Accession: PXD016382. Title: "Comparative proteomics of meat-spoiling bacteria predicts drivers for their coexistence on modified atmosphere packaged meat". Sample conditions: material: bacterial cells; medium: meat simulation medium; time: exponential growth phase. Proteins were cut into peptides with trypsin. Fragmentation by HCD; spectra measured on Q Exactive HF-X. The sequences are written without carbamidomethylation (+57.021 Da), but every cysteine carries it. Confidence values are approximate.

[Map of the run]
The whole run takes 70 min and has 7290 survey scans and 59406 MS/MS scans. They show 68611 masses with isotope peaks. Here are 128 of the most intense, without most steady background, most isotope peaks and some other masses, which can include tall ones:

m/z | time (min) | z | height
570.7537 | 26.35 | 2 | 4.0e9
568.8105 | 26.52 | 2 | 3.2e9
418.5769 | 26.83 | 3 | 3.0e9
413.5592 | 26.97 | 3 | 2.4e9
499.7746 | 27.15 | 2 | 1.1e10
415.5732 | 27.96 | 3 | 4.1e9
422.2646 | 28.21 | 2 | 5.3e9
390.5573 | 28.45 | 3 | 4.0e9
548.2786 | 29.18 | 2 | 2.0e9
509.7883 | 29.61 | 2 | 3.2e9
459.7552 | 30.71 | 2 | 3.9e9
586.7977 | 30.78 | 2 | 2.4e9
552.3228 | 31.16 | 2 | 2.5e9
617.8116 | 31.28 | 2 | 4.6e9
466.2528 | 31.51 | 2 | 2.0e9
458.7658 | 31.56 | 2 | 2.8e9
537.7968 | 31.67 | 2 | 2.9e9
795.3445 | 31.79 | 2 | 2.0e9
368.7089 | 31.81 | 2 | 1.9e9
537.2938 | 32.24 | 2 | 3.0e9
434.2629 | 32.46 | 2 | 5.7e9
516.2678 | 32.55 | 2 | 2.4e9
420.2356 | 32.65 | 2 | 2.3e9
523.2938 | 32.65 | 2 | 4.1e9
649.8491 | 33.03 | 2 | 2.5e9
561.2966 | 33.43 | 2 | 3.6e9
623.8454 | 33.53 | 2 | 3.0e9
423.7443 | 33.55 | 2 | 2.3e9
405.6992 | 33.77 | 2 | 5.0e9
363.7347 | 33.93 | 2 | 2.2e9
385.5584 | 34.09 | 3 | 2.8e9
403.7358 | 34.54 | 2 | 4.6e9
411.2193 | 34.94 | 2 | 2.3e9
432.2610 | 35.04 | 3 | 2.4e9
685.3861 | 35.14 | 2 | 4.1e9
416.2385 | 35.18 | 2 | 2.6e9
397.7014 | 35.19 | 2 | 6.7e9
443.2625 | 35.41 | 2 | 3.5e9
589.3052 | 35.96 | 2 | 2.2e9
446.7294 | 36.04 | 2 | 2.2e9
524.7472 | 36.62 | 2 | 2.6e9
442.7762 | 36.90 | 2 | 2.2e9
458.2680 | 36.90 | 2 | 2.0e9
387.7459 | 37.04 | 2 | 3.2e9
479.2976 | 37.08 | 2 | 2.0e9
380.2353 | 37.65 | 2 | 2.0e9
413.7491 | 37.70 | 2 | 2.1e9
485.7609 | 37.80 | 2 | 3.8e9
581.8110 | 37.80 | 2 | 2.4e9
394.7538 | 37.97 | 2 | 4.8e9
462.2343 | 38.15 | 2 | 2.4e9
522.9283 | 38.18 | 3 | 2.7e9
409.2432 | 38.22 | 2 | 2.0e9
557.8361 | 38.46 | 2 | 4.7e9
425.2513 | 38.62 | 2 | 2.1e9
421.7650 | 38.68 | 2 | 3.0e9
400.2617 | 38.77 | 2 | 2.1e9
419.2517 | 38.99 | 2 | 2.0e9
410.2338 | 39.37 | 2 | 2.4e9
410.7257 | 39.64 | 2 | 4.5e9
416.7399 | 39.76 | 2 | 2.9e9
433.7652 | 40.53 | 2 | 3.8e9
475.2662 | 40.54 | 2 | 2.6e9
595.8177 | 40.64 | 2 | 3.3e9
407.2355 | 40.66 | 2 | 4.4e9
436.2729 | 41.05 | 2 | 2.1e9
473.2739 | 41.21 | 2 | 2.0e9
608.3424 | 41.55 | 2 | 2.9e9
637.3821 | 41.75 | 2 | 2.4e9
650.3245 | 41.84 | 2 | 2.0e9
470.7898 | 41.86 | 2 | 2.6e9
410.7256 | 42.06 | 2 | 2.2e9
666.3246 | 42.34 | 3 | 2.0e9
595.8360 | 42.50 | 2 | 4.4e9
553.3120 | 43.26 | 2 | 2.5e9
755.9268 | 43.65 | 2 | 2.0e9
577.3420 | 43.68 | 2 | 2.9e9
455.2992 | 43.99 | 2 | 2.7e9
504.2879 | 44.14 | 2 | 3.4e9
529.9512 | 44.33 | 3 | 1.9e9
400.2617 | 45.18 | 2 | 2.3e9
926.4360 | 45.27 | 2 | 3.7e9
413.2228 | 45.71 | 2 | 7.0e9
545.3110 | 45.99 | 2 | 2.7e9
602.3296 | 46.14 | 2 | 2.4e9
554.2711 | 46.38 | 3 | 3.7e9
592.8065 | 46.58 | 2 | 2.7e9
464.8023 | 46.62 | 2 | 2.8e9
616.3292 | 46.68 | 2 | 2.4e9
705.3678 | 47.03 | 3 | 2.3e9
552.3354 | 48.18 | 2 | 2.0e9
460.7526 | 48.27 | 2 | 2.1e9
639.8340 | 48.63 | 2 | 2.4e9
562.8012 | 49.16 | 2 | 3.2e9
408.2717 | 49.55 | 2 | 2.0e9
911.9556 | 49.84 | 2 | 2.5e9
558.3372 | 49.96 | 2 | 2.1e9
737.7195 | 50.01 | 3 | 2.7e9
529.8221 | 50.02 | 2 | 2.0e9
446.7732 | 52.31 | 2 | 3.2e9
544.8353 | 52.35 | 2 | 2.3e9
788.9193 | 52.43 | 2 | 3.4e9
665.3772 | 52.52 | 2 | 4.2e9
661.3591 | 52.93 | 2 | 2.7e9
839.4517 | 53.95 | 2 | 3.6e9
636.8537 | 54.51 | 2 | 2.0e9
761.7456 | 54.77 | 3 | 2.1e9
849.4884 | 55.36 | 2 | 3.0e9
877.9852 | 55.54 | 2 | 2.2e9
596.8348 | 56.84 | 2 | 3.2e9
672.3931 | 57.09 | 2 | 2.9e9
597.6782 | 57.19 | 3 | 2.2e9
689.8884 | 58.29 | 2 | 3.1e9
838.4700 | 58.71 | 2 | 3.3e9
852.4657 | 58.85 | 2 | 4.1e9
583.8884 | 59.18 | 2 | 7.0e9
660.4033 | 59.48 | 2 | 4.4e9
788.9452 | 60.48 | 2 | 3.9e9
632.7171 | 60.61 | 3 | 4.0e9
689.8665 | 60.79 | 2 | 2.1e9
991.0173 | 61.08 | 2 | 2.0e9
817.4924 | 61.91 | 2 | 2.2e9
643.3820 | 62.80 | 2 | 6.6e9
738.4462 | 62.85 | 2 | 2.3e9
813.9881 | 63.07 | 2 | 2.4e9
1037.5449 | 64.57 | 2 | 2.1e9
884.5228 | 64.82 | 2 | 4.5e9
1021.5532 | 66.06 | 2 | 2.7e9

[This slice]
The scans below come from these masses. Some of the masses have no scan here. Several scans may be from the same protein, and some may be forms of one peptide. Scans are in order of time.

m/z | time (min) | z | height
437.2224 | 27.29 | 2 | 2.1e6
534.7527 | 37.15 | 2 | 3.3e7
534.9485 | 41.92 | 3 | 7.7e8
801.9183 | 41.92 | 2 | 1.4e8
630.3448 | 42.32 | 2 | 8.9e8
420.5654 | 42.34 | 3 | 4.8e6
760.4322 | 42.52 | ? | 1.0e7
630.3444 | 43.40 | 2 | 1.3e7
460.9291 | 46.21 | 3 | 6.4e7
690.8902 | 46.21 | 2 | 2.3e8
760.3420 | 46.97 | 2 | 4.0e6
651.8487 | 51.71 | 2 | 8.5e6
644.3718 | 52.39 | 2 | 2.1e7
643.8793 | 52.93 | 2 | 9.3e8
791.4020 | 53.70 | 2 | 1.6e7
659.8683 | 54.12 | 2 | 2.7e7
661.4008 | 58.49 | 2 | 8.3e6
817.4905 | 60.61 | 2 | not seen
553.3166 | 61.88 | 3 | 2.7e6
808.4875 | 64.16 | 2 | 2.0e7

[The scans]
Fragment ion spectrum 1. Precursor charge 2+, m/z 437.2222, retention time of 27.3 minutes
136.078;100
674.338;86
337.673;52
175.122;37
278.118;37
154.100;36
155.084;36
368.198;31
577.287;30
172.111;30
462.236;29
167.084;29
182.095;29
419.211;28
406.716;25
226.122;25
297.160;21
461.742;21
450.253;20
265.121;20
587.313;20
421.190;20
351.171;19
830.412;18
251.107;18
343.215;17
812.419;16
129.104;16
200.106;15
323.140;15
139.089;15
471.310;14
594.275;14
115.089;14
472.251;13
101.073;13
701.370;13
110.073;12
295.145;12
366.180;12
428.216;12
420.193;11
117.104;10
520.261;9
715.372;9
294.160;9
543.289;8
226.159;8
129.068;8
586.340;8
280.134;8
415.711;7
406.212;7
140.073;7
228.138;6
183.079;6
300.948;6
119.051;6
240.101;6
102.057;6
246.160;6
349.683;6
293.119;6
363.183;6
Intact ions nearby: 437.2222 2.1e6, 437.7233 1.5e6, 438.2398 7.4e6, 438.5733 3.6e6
Assignments: 101.073 -> a1; 172.111 -> a2; 175.122 -> y1; 182.095 -> b2-H2O; 183.079 -> b2-NH3; 200.106 -> b2; 226.122 -> internal APG; 280.134 -> b3-NH3; 297.160 -> b3; 337.673 -> y6++; 421.190 -> y3; 428.216 -> precursor-H2O++; 520.261 -> y4; 577.287 -> y5; 674.338 -> y6
Assignment: QAPGVMDR (almost certain, 98%)
Protein: ATP synthase subunit alpha (atpA, A0A1D2K0N9)

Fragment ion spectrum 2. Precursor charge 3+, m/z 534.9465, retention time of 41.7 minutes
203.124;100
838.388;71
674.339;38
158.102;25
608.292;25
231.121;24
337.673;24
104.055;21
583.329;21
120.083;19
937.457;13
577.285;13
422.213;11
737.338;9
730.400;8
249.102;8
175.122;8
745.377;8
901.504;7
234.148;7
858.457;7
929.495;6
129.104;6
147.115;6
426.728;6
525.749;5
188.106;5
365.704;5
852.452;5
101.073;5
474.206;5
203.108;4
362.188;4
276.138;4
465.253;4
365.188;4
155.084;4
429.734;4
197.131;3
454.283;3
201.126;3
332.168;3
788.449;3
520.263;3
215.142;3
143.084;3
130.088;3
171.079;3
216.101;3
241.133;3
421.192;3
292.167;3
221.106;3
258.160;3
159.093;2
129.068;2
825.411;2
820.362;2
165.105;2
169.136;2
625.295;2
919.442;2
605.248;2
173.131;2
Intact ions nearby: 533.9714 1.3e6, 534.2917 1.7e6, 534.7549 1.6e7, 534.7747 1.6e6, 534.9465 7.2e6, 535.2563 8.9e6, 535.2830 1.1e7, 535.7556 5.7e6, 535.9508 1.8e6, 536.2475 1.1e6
Relative to scan 1, the neutral mass is about 729.39 Da heavier. Shared peaks include that scan's y1, y3, y4, y5, y6 and y6++. Moved by the same mass: that scan's b2 to 929.495 (b8 here).
Assignments: 101.073 -> imm Q; 104.055 -> imm M; 120.083 -> imm F; 175.122 -> y1; 241.133 -> b2-NH3; 258.160 -> b2; 292.167 -> b5++; 337.673 -> y6++; 365.704 -> b6++; 421.192 -> y3; 429.734 -> b7++; 454.283 -> b4; 465.253 -> b8++; 520.263 -> y4; 577.285 -> y5; 583.329 -> b5; 674.339 -> y6; 730.400 -> b6; 745.377 -> y7; 858.457 -> b7; 901.504 -> a8; 929.495 -> b8
Assignment: TRPVEFQAPGVMDR (almost certain, 99%)
Protein: ATP synthase subunit alpha (atpA, A0A1D2K0N9)
Probably co-isolated: MVTEWGMSK, charge 2, m/z 534.75; its peaks: 147.115 -> y1; 231.121 -> b2; 234.148 -> y2; 332.168 -> b3; 365.188 -> y3; 422.213 -> y4; 608.292 -> y5; 737.338 -> y6; 838.388 -> y7; 937.457 -> y8

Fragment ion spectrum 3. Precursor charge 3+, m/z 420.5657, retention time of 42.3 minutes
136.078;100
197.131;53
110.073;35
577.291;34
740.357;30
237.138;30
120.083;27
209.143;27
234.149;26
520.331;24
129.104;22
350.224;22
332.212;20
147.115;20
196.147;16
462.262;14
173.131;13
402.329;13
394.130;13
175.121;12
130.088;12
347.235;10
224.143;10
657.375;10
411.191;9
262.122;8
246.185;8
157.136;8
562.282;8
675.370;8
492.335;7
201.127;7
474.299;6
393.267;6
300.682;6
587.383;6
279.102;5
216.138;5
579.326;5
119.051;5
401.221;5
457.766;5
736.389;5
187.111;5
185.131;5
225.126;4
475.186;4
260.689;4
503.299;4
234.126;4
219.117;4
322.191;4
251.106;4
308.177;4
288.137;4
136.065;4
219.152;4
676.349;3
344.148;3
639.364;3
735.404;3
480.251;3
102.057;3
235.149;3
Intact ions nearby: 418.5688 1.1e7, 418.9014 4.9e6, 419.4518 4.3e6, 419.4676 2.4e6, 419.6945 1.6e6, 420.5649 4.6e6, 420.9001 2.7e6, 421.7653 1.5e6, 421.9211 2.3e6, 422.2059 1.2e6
Assignments: 110.073 -> imm H; 129.104 -> y1-H2O; 130.088 -> y1-NH3; 136.078 -> imm Y; 147.115 -> y1; 157.136 -> internal LA-CO; 173.131 -> internal LS-CO; 185.131 -> internal LA; 201.127 -> internal LS; 209.143 -> a2; 216.138 -> y2-H2O; 234.149 -> y2; 237.138 -> b2; 251.106 -> internal YD-CO; 279.102 -> internal YD; 332.212 -> b3-H2O; 344.148 -> internal DDL; 347.235 -> y3; 350.224 -> b3; 394.130 -> internal YDD; 462.262 -> y4; 492.335 -> a5; 520.331 -> b5; 577.291 -> y5; 740.357 -> y6
Assignment: HVLAVYDDLSK (almost certain, 99%)
Protein: ATP synthase subunit alpha (atpA, A0A1D2K0N9)

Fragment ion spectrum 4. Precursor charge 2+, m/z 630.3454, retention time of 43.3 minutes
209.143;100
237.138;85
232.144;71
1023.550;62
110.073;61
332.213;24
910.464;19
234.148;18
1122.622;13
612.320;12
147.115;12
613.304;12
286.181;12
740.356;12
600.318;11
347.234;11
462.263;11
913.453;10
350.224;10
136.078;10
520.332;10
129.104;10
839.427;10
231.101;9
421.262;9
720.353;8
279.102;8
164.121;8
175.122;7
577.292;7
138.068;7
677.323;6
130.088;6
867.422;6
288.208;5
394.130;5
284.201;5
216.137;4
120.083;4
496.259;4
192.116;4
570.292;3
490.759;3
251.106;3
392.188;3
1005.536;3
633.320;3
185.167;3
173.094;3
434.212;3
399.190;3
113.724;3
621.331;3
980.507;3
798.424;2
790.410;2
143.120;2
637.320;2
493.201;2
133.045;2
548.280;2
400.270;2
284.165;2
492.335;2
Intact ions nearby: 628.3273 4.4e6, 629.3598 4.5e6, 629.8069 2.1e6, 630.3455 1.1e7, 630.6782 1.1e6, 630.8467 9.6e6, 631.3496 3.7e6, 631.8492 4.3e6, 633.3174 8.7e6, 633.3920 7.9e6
The same neutral mass as scan 3, at another charge. Recurring here: that scan's b3, b5, y1, y2, y3, y4, y5 and y6.
Assignments: 110.073 -> imm H; 129.104 -> y1-H2O; 130.088 -> y1-NH3; 136.078 -> imm Y; 147.115 -> y1; 209.143 -> a2; 216.137 -> y2-H2O; 234.148 -> y2; 237.138 -> b2; 284.201 -> internal VLA; 332.213 -> b3-H2O; 347.234 -> y3; 350.224 -> b3; 394.130 -> internal YDD; 421.262 -> b4; 462.263 -> y4; 492.335 -> a5; 493.201 -> internal VYDD; 520.332 -> b5; 548.280 -> b10-H2O++; 577.292 -> y5; 740.356 -> y6; 798.424 -> b7; 839.427 -> y7; 910.464 -> y8; 913.453 -> b8; 1005.536 -> y9-H2O; 1023.550 -> y9; 1122.622 -> y10
Assignment: HVLAVYDDLSK (almost certain, 99%)
Protein: ATP synthase subunit alpha (atpA, A0A1D2K0N9)
Probably co-isolated: YDLFSHYGTR, charge 2, m/z 629.81; its peaks: 175.122 -> y1; 279.102 -> b2; 392.188 -> b3; 496.259 -> y4; 633.320 -> y5; 720.353 -> y6; 867.422 -> y7; 980.507 -> y8

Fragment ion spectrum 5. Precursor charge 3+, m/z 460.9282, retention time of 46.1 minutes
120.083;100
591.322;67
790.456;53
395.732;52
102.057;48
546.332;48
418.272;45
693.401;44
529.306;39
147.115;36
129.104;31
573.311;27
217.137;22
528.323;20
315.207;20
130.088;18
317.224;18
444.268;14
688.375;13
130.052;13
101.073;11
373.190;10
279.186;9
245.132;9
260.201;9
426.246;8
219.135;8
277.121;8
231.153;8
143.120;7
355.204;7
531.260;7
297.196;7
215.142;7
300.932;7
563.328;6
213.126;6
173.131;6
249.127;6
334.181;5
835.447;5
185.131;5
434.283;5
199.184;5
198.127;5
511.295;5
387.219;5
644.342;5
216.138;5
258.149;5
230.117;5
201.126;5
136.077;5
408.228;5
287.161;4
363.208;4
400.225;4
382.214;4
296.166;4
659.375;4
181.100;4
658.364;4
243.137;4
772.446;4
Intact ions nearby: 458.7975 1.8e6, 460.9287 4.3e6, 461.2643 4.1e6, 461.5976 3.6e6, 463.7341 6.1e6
Assignments: 101.073 -> imm Q; 102.057 -> imm E; 120.083 -> imm F; 129.104 -> y1-H2O; 130.088 -> y1-NH3; 147.115 -> y1; 198.127 -> b2-H2O; 201.126 -> y4-NH3++; 216.138 -> b2; 217.137 -> internal PF-CO; 230.117 -> internal QT; 245.132 -> internal PF; 249.127 -> internal FE-CO; 260.201 -> y2; 277.121 -> internal FE; 287.161 -> b5-H2O++; 296.166 -> b5++; 297.196 -> b3-H2O; 315.207 -> b3; 317.224 -> y3; 334.181 -> internal SVF; 373.190 -> internal PFQ; 387.219 -> y7-NH3++; 395.732 -> y7++; 400.225 -> internal QTGI; 418.272 -> y4; 444.268 -> b4-H2O; 528.323 -> y5-H2O; 529.306 -> y5-NH3; 531.260 -> internal PFQTG; 546.332 -> y5; 563.328 -> a5; 573.311 -> b5-H2O; 591.322 -> b5; 688.375 -> b6; 693.401 -> y6; 772.446 -> y7-H2O; 790.456 -> y7; 835.447 -> b7
Assignment: KSVFEPFQTGIK (almost certain, 99%)
Protein: ATP synthase subunit alpha (atpA, A0A1D2K0N9)

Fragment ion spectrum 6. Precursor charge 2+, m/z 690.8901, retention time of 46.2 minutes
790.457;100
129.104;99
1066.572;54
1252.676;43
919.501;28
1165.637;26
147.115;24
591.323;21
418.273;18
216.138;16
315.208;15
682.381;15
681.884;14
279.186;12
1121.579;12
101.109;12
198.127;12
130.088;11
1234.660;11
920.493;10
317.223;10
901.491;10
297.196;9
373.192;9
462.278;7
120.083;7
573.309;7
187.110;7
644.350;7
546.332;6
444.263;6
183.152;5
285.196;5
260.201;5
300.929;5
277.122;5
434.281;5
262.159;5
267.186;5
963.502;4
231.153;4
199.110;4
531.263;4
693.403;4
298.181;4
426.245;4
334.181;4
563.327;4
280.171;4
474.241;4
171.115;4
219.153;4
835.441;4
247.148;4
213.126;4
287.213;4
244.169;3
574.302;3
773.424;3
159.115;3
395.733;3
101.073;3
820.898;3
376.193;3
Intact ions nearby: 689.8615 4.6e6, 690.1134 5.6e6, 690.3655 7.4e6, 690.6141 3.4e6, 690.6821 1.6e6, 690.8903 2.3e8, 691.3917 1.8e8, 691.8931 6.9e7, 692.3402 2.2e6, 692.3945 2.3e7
The same neutral mass as scan 5, in a different charge state and at about the same time. Shared peaks include that scan's y1, y2, y3, y4, y5, y6, y7 and y7++.
Assignments: 101.073 -> imm Q; 101.109 -> a1; 120.083 -> imm F; 129.104 -> y1-H2O; 130.088 -> y1-NH3; 147.115 -> y1; 159.115 -> internal SV-CO; 171.115 -> internal GI; 187.110 -> internal SV; 198.127 -> b2-H2O; 199.110 -> b2-NH3; 216.138 -> b2; 219.153 -> internal VF-CO; 247.148 -> internal VF; 260.201 -> y2; 277.122 -> internal FE; 287.213 -> a3; 297.196 -> b3-H2O; 298.181 -> b3-NH3; 315.208 -> b3; 317.223 -> y3; 334.181 -> internal SVF; 373.192 -> internal PFQ; 376.193 -> internal VFE; 395.733 -> y7++; 418.273 -> y4; 434.281 -> a4; 444.263 -> b4-H2O; 462.278 -> b4; 474.241 -> internal PFQT; 531.263 -> internal PFQTG; 546.332 -> y5; 563.327 -> a5; 573.309 -> b5-H2O; 574.302 -> b5-NH3; 591.323 -> b5; 644.350 -> internal PFQTGI; 681.884 -> precursor-H2O++; 682.381 -> precursor-NH3++; 693.403 -> y6; 773.424 -> y7-NH3; 790.457 -> y7; 835.441 -> b7; 901.491 -> y8-H2O; 919.501 -> y8; 963.502 -> b8; 1066.572 -> y9; 1121.579 -> b10; 1165.637 -> y10; 1234.660 -> b11; 1252.676 -> y11
Assignment: KSVFEPFQTGIK (almost certain, 99%)
Protein: ATP synthase subunit alpha (atpA, A0A1D2K0N9)

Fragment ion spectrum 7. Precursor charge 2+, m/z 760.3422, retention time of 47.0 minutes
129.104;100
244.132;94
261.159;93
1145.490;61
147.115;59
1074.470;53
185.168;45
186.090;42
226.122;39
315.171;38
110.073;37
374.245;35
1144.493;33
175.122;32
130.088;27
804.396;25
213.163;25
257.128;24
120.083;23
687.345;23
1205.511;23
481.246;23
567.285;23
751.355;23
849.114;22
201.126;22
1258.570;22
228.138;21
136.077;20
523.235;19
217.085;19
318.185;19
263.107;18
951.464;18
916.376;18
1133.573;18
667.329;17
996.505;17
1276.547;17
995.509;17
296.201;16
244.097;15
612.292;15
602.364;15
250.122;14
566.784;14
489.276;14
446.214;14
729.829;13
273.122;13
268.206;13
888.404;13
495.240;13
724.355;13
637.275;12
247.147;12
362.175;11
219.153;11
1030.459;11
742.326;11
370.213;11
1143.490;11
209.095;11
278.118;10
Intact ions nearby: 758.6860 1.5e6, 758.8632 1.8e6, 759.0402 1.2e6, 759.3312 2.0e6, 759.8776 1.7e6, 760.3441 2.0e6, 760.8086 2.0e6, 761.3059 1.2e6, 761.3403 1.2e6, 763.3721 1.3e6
Assignments: 120.083 -> imm F; 129.104 -> y1-H2O; 130.088 -> y1-NH3; 136.077 -> imm Y; 147.115 -> y1; 226.122 -> b3-H2O; 228.138 -> internal GVA; 244.132 -> b3; 315.171 -> b4; 318.185 -> y3; 446.214 -> b5; 481.246 -> y4; 612.292 -> y5; 742.326 -> y6-NH3; 888.404 -> y7; 1074.470 -> y9; 1205.511 -> y10; 1276.547 -> y11
Assignment: SGVAMGEEFMYNGK (almost certain, 99%)
Protein: ATP synthase subunit alpha (atpA, A0A1D2K0N9)

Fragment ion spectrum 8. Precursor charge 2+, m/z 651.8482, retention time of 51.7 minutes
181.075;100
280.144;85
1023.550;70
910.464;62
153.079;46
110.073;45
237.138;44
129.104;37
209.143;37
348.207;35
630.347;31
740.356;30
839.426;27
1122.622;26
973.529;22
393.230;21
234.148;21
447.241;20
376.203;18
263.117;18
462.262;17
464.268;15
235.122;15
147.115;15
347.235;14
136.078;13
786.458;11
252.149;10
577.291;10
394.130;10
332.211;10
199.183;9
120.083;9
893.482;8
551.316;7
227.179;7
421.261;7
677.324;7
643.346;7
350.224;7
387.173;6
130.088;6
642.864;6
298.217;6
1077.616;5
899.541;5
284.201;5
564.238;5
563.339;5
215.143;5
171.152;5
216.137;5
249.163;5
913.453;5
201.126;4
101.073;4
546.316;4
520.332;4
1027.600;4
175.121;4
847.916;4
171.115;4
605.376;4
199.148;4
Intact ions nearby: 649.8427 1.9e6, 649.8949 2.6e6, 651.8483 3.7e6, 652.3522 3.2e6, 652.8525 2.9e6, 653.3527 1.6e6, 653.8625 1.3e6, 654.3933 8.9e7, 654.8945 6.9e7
Relative to scan 4, the neutral mass is about 43.01 Da heavier. Shared peaks include scan 4's y3, y4, y5, y6, y7, y8, y9 and y10. Shifted by that mass: scan 4's b2 to 280.144, b3 to 393.230, b4 to 464.268, b5 to 563.339.
Assignments: 110.073 -> imm H; 129.104 -> y1-H2O; 130.088 -> y1-NH3; 136.078 -> imm Y; 147.115 -> y1; 153.079 -> a1; 171.115 -> internal AV; 181.075 -> b1; 201.126 -> internal LS; 216.137 -> y2-H2O; 234.148 -> y2; 252.149 -> a2; 280.144 -> b2; 284.201 -> internal VLA; 347.235 -> y3; 393.230 -> b3; 394.130 -> internal YDD; 462.262 -> y4; 464.268 -> b4; 563.339 -> b5; 577.291 -> y5; 740.356 -> y6; 839.426 -> y7; 910.464 -> y8; 1023.550 -> y9; 1122.622 -> y10
Assignment: [Carbamyl]-HVLAVYDDLSK (highly likely, 90%)
Protein: ATP synthase subunit alpha (atpA, A0A1D2K0N9)

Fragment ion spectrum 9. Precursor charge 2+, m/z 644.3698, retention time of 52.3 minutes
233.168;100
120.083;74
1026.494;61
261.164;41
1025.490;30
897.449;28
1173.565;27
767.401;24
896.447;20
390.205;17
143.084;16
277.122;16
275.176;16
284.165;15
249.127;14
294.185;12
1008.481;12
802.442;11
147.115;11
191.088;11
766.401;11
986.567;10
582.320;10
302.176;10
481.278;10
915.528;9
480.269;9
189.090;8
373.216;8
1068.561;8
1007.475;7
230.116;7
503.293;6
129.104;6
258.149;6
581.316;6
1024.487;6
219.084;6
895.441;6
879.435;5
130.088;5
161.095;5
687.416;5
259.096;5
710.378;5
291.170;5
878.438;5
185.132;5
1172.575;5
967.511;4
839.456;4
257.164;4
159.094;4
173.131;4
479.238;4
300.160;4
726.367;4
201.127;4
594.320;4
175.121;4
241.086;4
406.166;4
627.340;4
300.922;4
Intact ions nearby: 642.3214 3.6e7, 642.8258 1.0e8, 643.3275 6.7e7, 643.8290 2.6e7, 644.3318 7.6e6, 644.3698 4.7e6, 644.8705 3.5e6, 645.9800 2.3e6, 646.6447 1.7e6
Assignments: 129.104 -> y1-H2O; 130.088 -> y1-NH3; 147.115 -> y1; 161.095 -> a2; 189.090 -> b2; 257.164 -> y2-H2O; 258.149 -> y2-NH3; 275.176 -> y2; 284.165 -> b3-H2O; 302.176 -> b3; 373.216 -> b4; 390.205 -> y3; 503.293 -> y4; 687.416 -> y6; 802.442 -> y7; 915.528 -> y8; 986.567 -> y9
Assignment: TSLAIDAIIN[Deamidated]QK (almost certain, 99%)
Protein: ATP synthase subunit alpha (atpA, A0A1D2K0N9)

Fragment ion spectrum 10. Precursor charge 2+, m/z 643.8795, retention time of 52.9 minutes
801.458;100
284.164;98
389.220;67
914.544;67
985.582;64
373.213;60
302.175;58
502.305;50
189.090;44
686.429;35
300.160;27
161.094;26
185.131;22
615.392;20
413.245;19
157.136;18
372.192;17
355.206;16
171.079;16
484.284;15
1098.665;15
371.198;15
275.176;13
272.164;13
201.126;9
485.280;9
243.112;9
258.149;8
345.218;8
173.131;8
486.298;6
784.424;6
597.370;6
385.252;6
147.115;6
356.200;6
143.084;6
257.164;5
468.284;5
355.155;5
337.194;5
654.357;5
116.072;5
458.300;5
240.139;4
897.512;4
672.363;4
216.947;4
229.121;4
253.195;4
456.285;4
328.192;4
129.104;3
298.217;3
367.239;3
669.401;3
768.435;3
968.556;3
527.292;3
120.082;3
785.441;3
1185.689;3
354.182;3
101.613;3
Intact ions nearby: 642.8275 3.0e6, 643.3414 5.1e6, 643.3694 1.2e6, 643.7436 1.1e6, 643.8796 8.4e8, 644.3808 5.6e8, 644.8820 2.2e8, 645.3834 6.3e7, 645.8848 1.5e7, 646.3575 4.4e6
Against scan 9, this peptide measures about 0.98 Da lighter. The peaks in common include scan 9's b2, b3, b4, y1 and y2. Moved by the same mass: that scan's y3 to 389.220, y4 to 502.305, y6 to 686.429, y7 to 801.458, y8 to 914.544.
Assignments: 129.104 -> y1-H2O; 147.115 -> y1; 157.136 -> internal LA-CO; 161.094 -> a2; 171.079 -> b2-H2O; 173.131 -> internal SL-CO; 185.131 -> internal LA; 189.090 -> b2; 201.126 -> internal SL; 229.121 -> internal ID; 243.112 -> internal NQ; 257.164 -> y2-H2O; 258.149 -> y2-NH3; 272.164 -> internal SLA; 275.176 -> y2; 284.164 -> b3-H2O; 298.217 -> internal LAI; 300.160 -> internal AID; 302.175 -> b3; 345.218 -> a4; 355.206 -> b4-H2O; 356.200 -> internal INQ; 371.198 -> internal AIDA; 372.192 -> y3-NH3; 373.213 -> b4; 385.252 -> internal SLAI; 389.220 -> y3; 413.245 -> internal LAID; 458.300 -> a5; 468.284 -> b5-H2O; 484.284 -> y9-H2O++; 485.280 -> y4-NH3; 486.298 -> b5; 502.305 -> y4; 615.392 -> y5; 654.357 -> b7-H2O; 669.401 -> y6-NH3; 672.363 -> b7; 686.429 -> y6; 784.424 -> y7-NH3; 801.458 -> y7; 897.512 -> y8-NH3; 914.544 -> y8; 968.556 -> y9-NH3; 985.582 -> y9; 1098.665 -> y10
Assignment: TSLAIDAIINQK (almost certain, 99%)
Protein: ATP synthase subunit alpha (atpA, A0A1D2K0N9)

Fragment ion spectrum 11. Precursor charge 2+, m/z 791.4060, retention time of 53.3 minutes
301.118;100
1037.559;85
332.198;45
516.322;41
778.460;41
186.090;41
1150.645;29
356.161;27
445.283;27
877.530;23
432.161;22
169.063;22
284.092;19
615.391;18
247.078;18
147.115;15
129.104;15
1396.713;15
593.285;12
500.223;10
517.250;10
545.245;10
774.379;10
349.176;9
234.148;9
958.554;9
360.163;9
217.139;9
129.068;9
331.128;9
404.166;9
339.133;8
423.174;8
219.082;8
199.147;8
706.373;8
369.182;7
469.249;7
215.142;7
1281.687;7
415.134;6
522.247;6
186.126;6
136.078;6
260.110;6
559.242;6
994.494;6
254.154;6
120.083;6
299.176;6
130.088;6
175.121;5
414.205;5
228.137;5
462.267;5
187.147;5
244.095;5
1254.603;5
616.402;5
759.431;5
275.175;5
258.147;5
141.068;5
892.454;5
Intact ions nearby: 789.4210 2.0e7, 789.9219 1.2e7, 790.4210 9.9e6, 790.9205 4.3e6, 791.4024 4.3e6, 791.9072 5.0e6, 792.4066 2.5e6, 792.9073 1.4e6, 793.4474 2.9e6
Assignments: 129.104 -> y1-H2O; 130.088 -> y1-NH3; 136.078 -> imm Y; 147.115 -> y1; 169.063 -> b2-NH3; 186.090 -> b2; 219.082 -> internal DM-CO; 244.095 -> internal QD; 247.078 -> internal DM; 258.147 -> y2-NH3; 260.110 -> internal CV; 275.175 -> y2; 284.092 -> b3-NH3; 299.176 -> internal IGQ; 301.118 -> b3; 332.198 -> y3; 360.163 -> internal DMI; 404.166 -> a4; 415.134 -> b4-NH3; 423.174 -> internal CVY; 432.161 -> b4; 445.283 -> y4; 516.322 -> y5; 517.250 -> a5; 522.247 -> internal CVYV; 545.245 -> b5; 615.391 -> y6; 778.460 -> y7; 877.530 -> y8; 1037.559 -> y9; 1150.645 -> y10; 1281.687 -> y11; 1396.713 -> y12
Assignment: GQDMICVYVAIGQK (almost certain, 99%)
Protein: ATP synthase subunit alpha (atpA, A0A1D2K0N9)

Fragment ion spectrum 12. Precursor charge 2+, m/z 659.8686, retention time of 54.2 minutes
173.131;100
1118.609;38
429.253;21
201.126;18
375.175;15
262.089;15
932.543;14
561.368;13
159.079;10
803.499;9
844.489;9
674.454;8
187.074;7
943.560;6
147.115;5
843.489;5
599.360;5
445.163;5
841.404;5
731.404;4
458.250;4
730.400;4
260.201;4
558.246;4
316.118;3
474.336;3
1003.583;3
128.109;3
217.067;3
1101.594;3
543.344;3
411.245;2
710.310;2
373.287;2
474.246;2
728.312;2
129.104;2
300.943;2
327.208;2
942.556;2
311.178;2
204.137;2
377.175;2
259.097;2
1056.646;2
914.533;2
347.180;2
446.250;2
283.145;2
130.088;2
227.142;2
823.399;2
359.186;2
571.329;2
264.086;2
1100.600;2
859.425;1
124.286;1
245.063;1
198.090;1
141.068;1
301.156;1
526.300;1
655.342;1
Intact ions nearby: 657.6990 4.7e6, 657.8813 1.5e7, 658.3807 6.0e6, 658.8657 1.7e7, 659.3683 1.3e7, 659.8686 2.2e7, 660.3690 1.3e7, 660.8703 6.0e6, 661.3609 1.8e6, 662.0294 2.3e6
Assignments: 129.104 -> y1-H2O; 130.088 -> y1-NH3; 147.115 -> y1; 159.079 -> internal N[Deamidated]A-CO; 173.131 -> a2; 187.074 -> internal N[Deamidated]A; 201.126 -> b2; 259.097 -> internal EE; 260.201 -> y2; 316.118 -> internal N[Deamidated]AE; 373.287 -> y3; 445.163 -> internal N[Deamidated]AEE; 474.336 -> y4; 561.368 -> y5; 674.454 -> y6; 803.499 -> y7; 914.533 -> y8-H2O; 932.543 -> y8; 1003.583 -> y9; 1100.600 -> y10-H2O; 1118.609 -> y10
Assignment: SIN[Deamidated]AEEISTIIK (almost certain, 99%)
Protein: ATP synthase subunit alpha (atpA, A0A1D2K0N9)

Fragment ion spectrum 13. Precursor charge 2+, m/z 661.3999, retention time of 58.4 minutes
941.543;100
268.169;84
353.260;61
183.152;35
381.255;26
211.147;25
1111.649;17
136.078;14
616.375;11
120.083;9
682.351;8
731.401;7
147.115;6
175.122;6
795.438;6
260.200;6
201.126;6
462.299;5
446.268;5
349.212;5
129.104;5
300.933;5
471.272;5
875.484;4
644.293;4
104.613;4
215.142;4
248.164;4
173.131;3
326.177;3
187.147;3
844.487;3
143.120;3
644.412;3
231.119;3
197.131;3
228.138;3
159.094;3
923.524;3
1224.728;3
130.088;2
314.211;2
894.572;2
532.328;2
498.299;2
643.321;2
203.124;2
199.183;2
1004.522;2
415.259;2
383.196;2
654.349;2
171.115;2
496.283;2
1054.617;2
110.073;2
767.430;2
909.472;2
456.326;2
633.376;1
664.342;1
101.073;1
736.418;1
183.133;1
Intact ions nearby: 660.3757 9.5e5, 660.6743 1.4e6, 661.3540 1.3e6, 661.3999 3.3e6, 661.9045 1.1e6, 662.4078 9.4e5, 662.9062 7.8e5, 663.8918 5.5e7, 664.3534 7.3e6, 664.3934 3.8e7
Assignments: 129.104 -> y1-H2O; 130.088 -> y1-NH3; 143.120 -> internal LG-CO; 147.115 -> y1; 171.115 -> internal LG; 183.152 -> a2; 211.147 -> b2; 228.138 -> internal GLG; 260.200 -> y2; 268.169 -> b3; 326.177 -> internal PID; 353.260 -> a4; 381.255 -> b4; 383.196 -> internal PIDG; 446.268 -> y4; 471.272 -> y9++; 496.283 -> internal PIDGL; 616.375 -> y6; 731.401 -> y7; 844.487 -> y8; 923.524 -> y9-H2O; 941.543 -> y9; 1111.649 -> y11; 1224.728 -> y12
Assignment: PLGIPIDGLGEIK (almost certain, 99%)
Protein: ATP synthase subunit alpha (atpA, A0A1D2K0N9)

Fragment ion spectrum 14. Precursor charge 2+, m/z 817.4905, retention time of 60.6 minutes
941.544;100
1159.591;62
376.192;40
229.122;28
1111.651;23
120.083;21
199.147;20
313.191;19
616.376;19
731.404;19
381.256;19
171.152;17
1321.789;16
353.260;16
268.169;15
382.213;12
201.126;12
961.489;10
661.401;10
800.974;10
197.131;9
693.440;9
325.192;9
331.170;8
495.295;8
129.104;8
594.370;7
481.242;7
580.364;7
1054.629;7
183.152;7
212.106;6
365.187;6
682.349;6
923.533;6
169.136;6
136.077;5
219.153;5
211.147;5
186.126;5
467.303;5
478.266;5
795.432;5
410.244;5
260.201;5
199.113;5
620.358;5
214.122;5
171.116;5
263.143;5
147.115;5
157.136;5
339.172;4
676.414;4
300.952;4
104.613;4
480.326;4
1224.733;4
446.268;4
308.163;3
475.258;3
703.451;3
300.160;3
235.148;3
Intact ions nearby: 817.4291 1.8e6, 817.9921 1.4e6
Relative to scan 13, this peptide measures about 312.18 Da heavier. Shared peaks include that scan's y1, y2, y4, y6, y7, y9, y11 and y12. Shifted by that mass: scan 13's b4 to 693.440 (b7 here).
Assignments: 129.104 -> y1-H2O; 147.115 -> y1; 171.152 -> a2; 199.147 -> b2; 260.201 -> y2; 268.169 -> internal PLG; 300.160 -> internal LGE; 313.191 -> b3; 325.192 -> internal NPL; 381.256 -> internal PLGI; 382.213 -> internal NPLG; 410.244 -> b4; 446.268 -> y4; 616.376 -> y6; 661.401 -> y13++; 676.414 -> b7-NH3; 693.440 -> b7; 731.404 -> y7; 923.533 -> y9-H2O; 941.544 -> y9; 1054.629 -> y10; 1111.651 -> y11; 1224.733 -> y12; 1321.789 -> y13
Assignment: VVNPLGIPIDGLGEIK (almost certain, 99%)
Protein: ATP synthase subunit alpha (atpA, A0A1D2K0N9)

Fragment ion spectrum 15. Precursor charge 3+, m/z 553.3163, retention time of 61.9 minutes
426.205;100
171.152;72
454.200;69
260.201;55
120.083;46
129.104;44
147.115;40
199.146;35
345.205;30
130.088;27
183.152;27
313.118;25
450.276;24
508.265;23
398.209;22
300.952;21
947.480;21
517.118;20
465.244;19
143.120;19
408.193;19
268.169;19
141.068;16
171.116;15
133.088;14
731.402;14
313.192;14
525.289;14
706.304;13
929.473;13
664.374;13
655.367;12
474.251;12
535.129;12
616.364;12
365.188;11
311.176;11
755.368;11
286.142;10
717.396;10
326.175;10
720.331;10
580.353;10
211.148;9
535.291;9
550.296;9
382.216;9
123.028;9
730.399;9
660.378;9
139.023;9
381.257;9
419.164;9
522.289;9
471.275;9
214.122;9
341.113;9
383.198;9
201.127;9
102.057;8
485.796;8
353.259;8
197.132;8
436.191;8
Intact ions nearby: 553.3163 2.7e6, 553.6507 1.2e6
Assignments: no assignments
Assignment: none found

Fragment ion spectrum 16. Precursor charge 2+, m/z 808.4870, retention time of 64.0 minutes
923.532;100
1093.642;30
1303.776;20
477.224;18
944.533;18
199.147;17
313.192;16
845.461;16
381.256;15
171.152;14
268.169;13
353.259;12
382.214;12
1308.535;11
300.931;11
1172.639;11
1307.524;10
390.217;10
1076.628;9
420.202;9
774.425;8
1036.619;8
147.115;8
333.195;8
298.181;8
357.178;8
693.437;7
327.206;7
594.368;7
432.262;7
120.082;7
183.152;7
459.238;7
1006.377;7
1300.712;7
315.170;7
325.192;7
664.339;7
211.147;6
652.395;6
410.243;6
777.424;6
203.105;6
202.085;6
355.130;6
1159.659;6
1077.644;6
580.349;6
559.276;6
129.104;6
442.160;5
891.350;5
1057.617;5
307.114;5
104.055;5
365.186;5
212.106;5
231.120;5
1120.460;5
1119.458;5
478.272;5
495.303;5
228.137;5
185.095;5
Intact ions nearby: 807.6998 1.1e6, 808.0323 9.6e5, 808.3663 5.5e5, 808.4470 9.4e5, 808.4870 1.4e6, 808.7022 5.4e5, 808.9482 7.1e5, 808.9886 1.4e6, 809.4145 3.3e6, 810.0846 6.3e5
Relative to scan 14, the neutral mass is about 18.01 Da lighter. Shared peaks include scan 14's b2, b3, b4, b7 and y1. Moved by the same mass, divided by the ion's charge: scan 14's y9 to 923.532, y10 to 1036.619, y11 to 1093.642, y13 to 1303.776, y13++ to 652.395.
Assignments: 129.104 -> y1-H2O; 147.115 -> y1; 171.152 -> a2; 199.147 -> b2; 228.137 -> internal GLG; 268.169 -> internal PLG; 313.192 -> b3; 325.192 -> internal NPL; 365.186 -> internal PID[Dehydrated]G; 381.256 -> internal PLGI; 382.214 -> internal NPLG; 410.243 -> b4; 478.272 -> internal PID[Dehydrated]GL; 580.349 -> b6; 652.395 -> y13++; 693.437 -> b7; 923.532 -> y9; 1036.619 -> y10; 1057.617 -> b11; 1093.642 -> y11; 1303.776 -> y13
Assignment: VVNPLGIPID[Dehydrated]GLGEIK (more likely than not, 65%); or VVNPLGIPIDGLGE[Dehydrated]IK (less likely, 20%)
Too few site-determining ions to place the modification firmly.
Protein: ATP synthase subunit alpha (atpA, A0A1D2K0N9)

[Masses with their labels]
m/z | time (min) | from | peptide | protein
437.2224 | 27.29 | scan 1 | QAPGVMDR | atpA
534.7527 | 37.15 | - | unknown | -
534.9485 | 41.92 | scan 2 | TRPVEFQAPGVMDR | atpA
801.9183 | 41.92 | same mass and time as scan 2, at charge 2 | TRPVEFQAPGVMDR | atpA
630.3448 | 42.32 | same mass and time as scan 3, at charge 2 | HVLAVYDDLSK | atpA
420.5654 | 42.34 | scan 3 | HVLAVYDDLSK | atpA
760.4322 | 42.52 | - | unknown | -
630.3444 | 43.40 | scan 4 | HVLAVYDDLSK | atpA
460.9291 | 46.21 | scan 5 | KSVFEPFQTGIK | atpA
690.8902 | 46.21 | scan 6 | KSVFEPFQTGIK | atpA
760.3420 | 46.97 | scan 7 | SGVAMGEEFMYNGK | atpA
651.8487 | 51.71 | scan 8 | [Carbamyl]-HVLAVYDDLSK | atpA
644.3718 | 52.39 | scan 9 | TSLAIDAIIN[Deamidated]QK | atpA
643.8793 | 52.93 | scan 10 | TSLAIDAIINQK | atpA
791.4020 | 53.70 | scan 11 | GQDMICVYVAIGQK | atpA
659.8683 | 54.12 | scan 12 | SIN[Deamidated]AEEISTIIK | atpA
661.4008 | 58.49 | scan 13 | PLGIPIDGLGEIK | atpA
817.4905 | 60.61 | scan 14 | VVNPLGIPIDGLGEIK | atpA
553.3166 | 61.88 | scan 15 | unknown | -
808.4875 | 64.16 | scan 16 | VVNPLGIPID[Dehydrated]GLGEIK (site uncertain) | atpA

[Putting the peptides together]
- Scans 1, 2, 3, 4, 5, 6, 7, 8, 9, 10, 11, 12, 13, 14 and 16: 10 peptides of ATP synthase subunit alpha (atpA, A0A1D2K0N9). These scans cover residues 2-13, 107-122, 126-151, 176-201 and 241-265 of its 503 residues.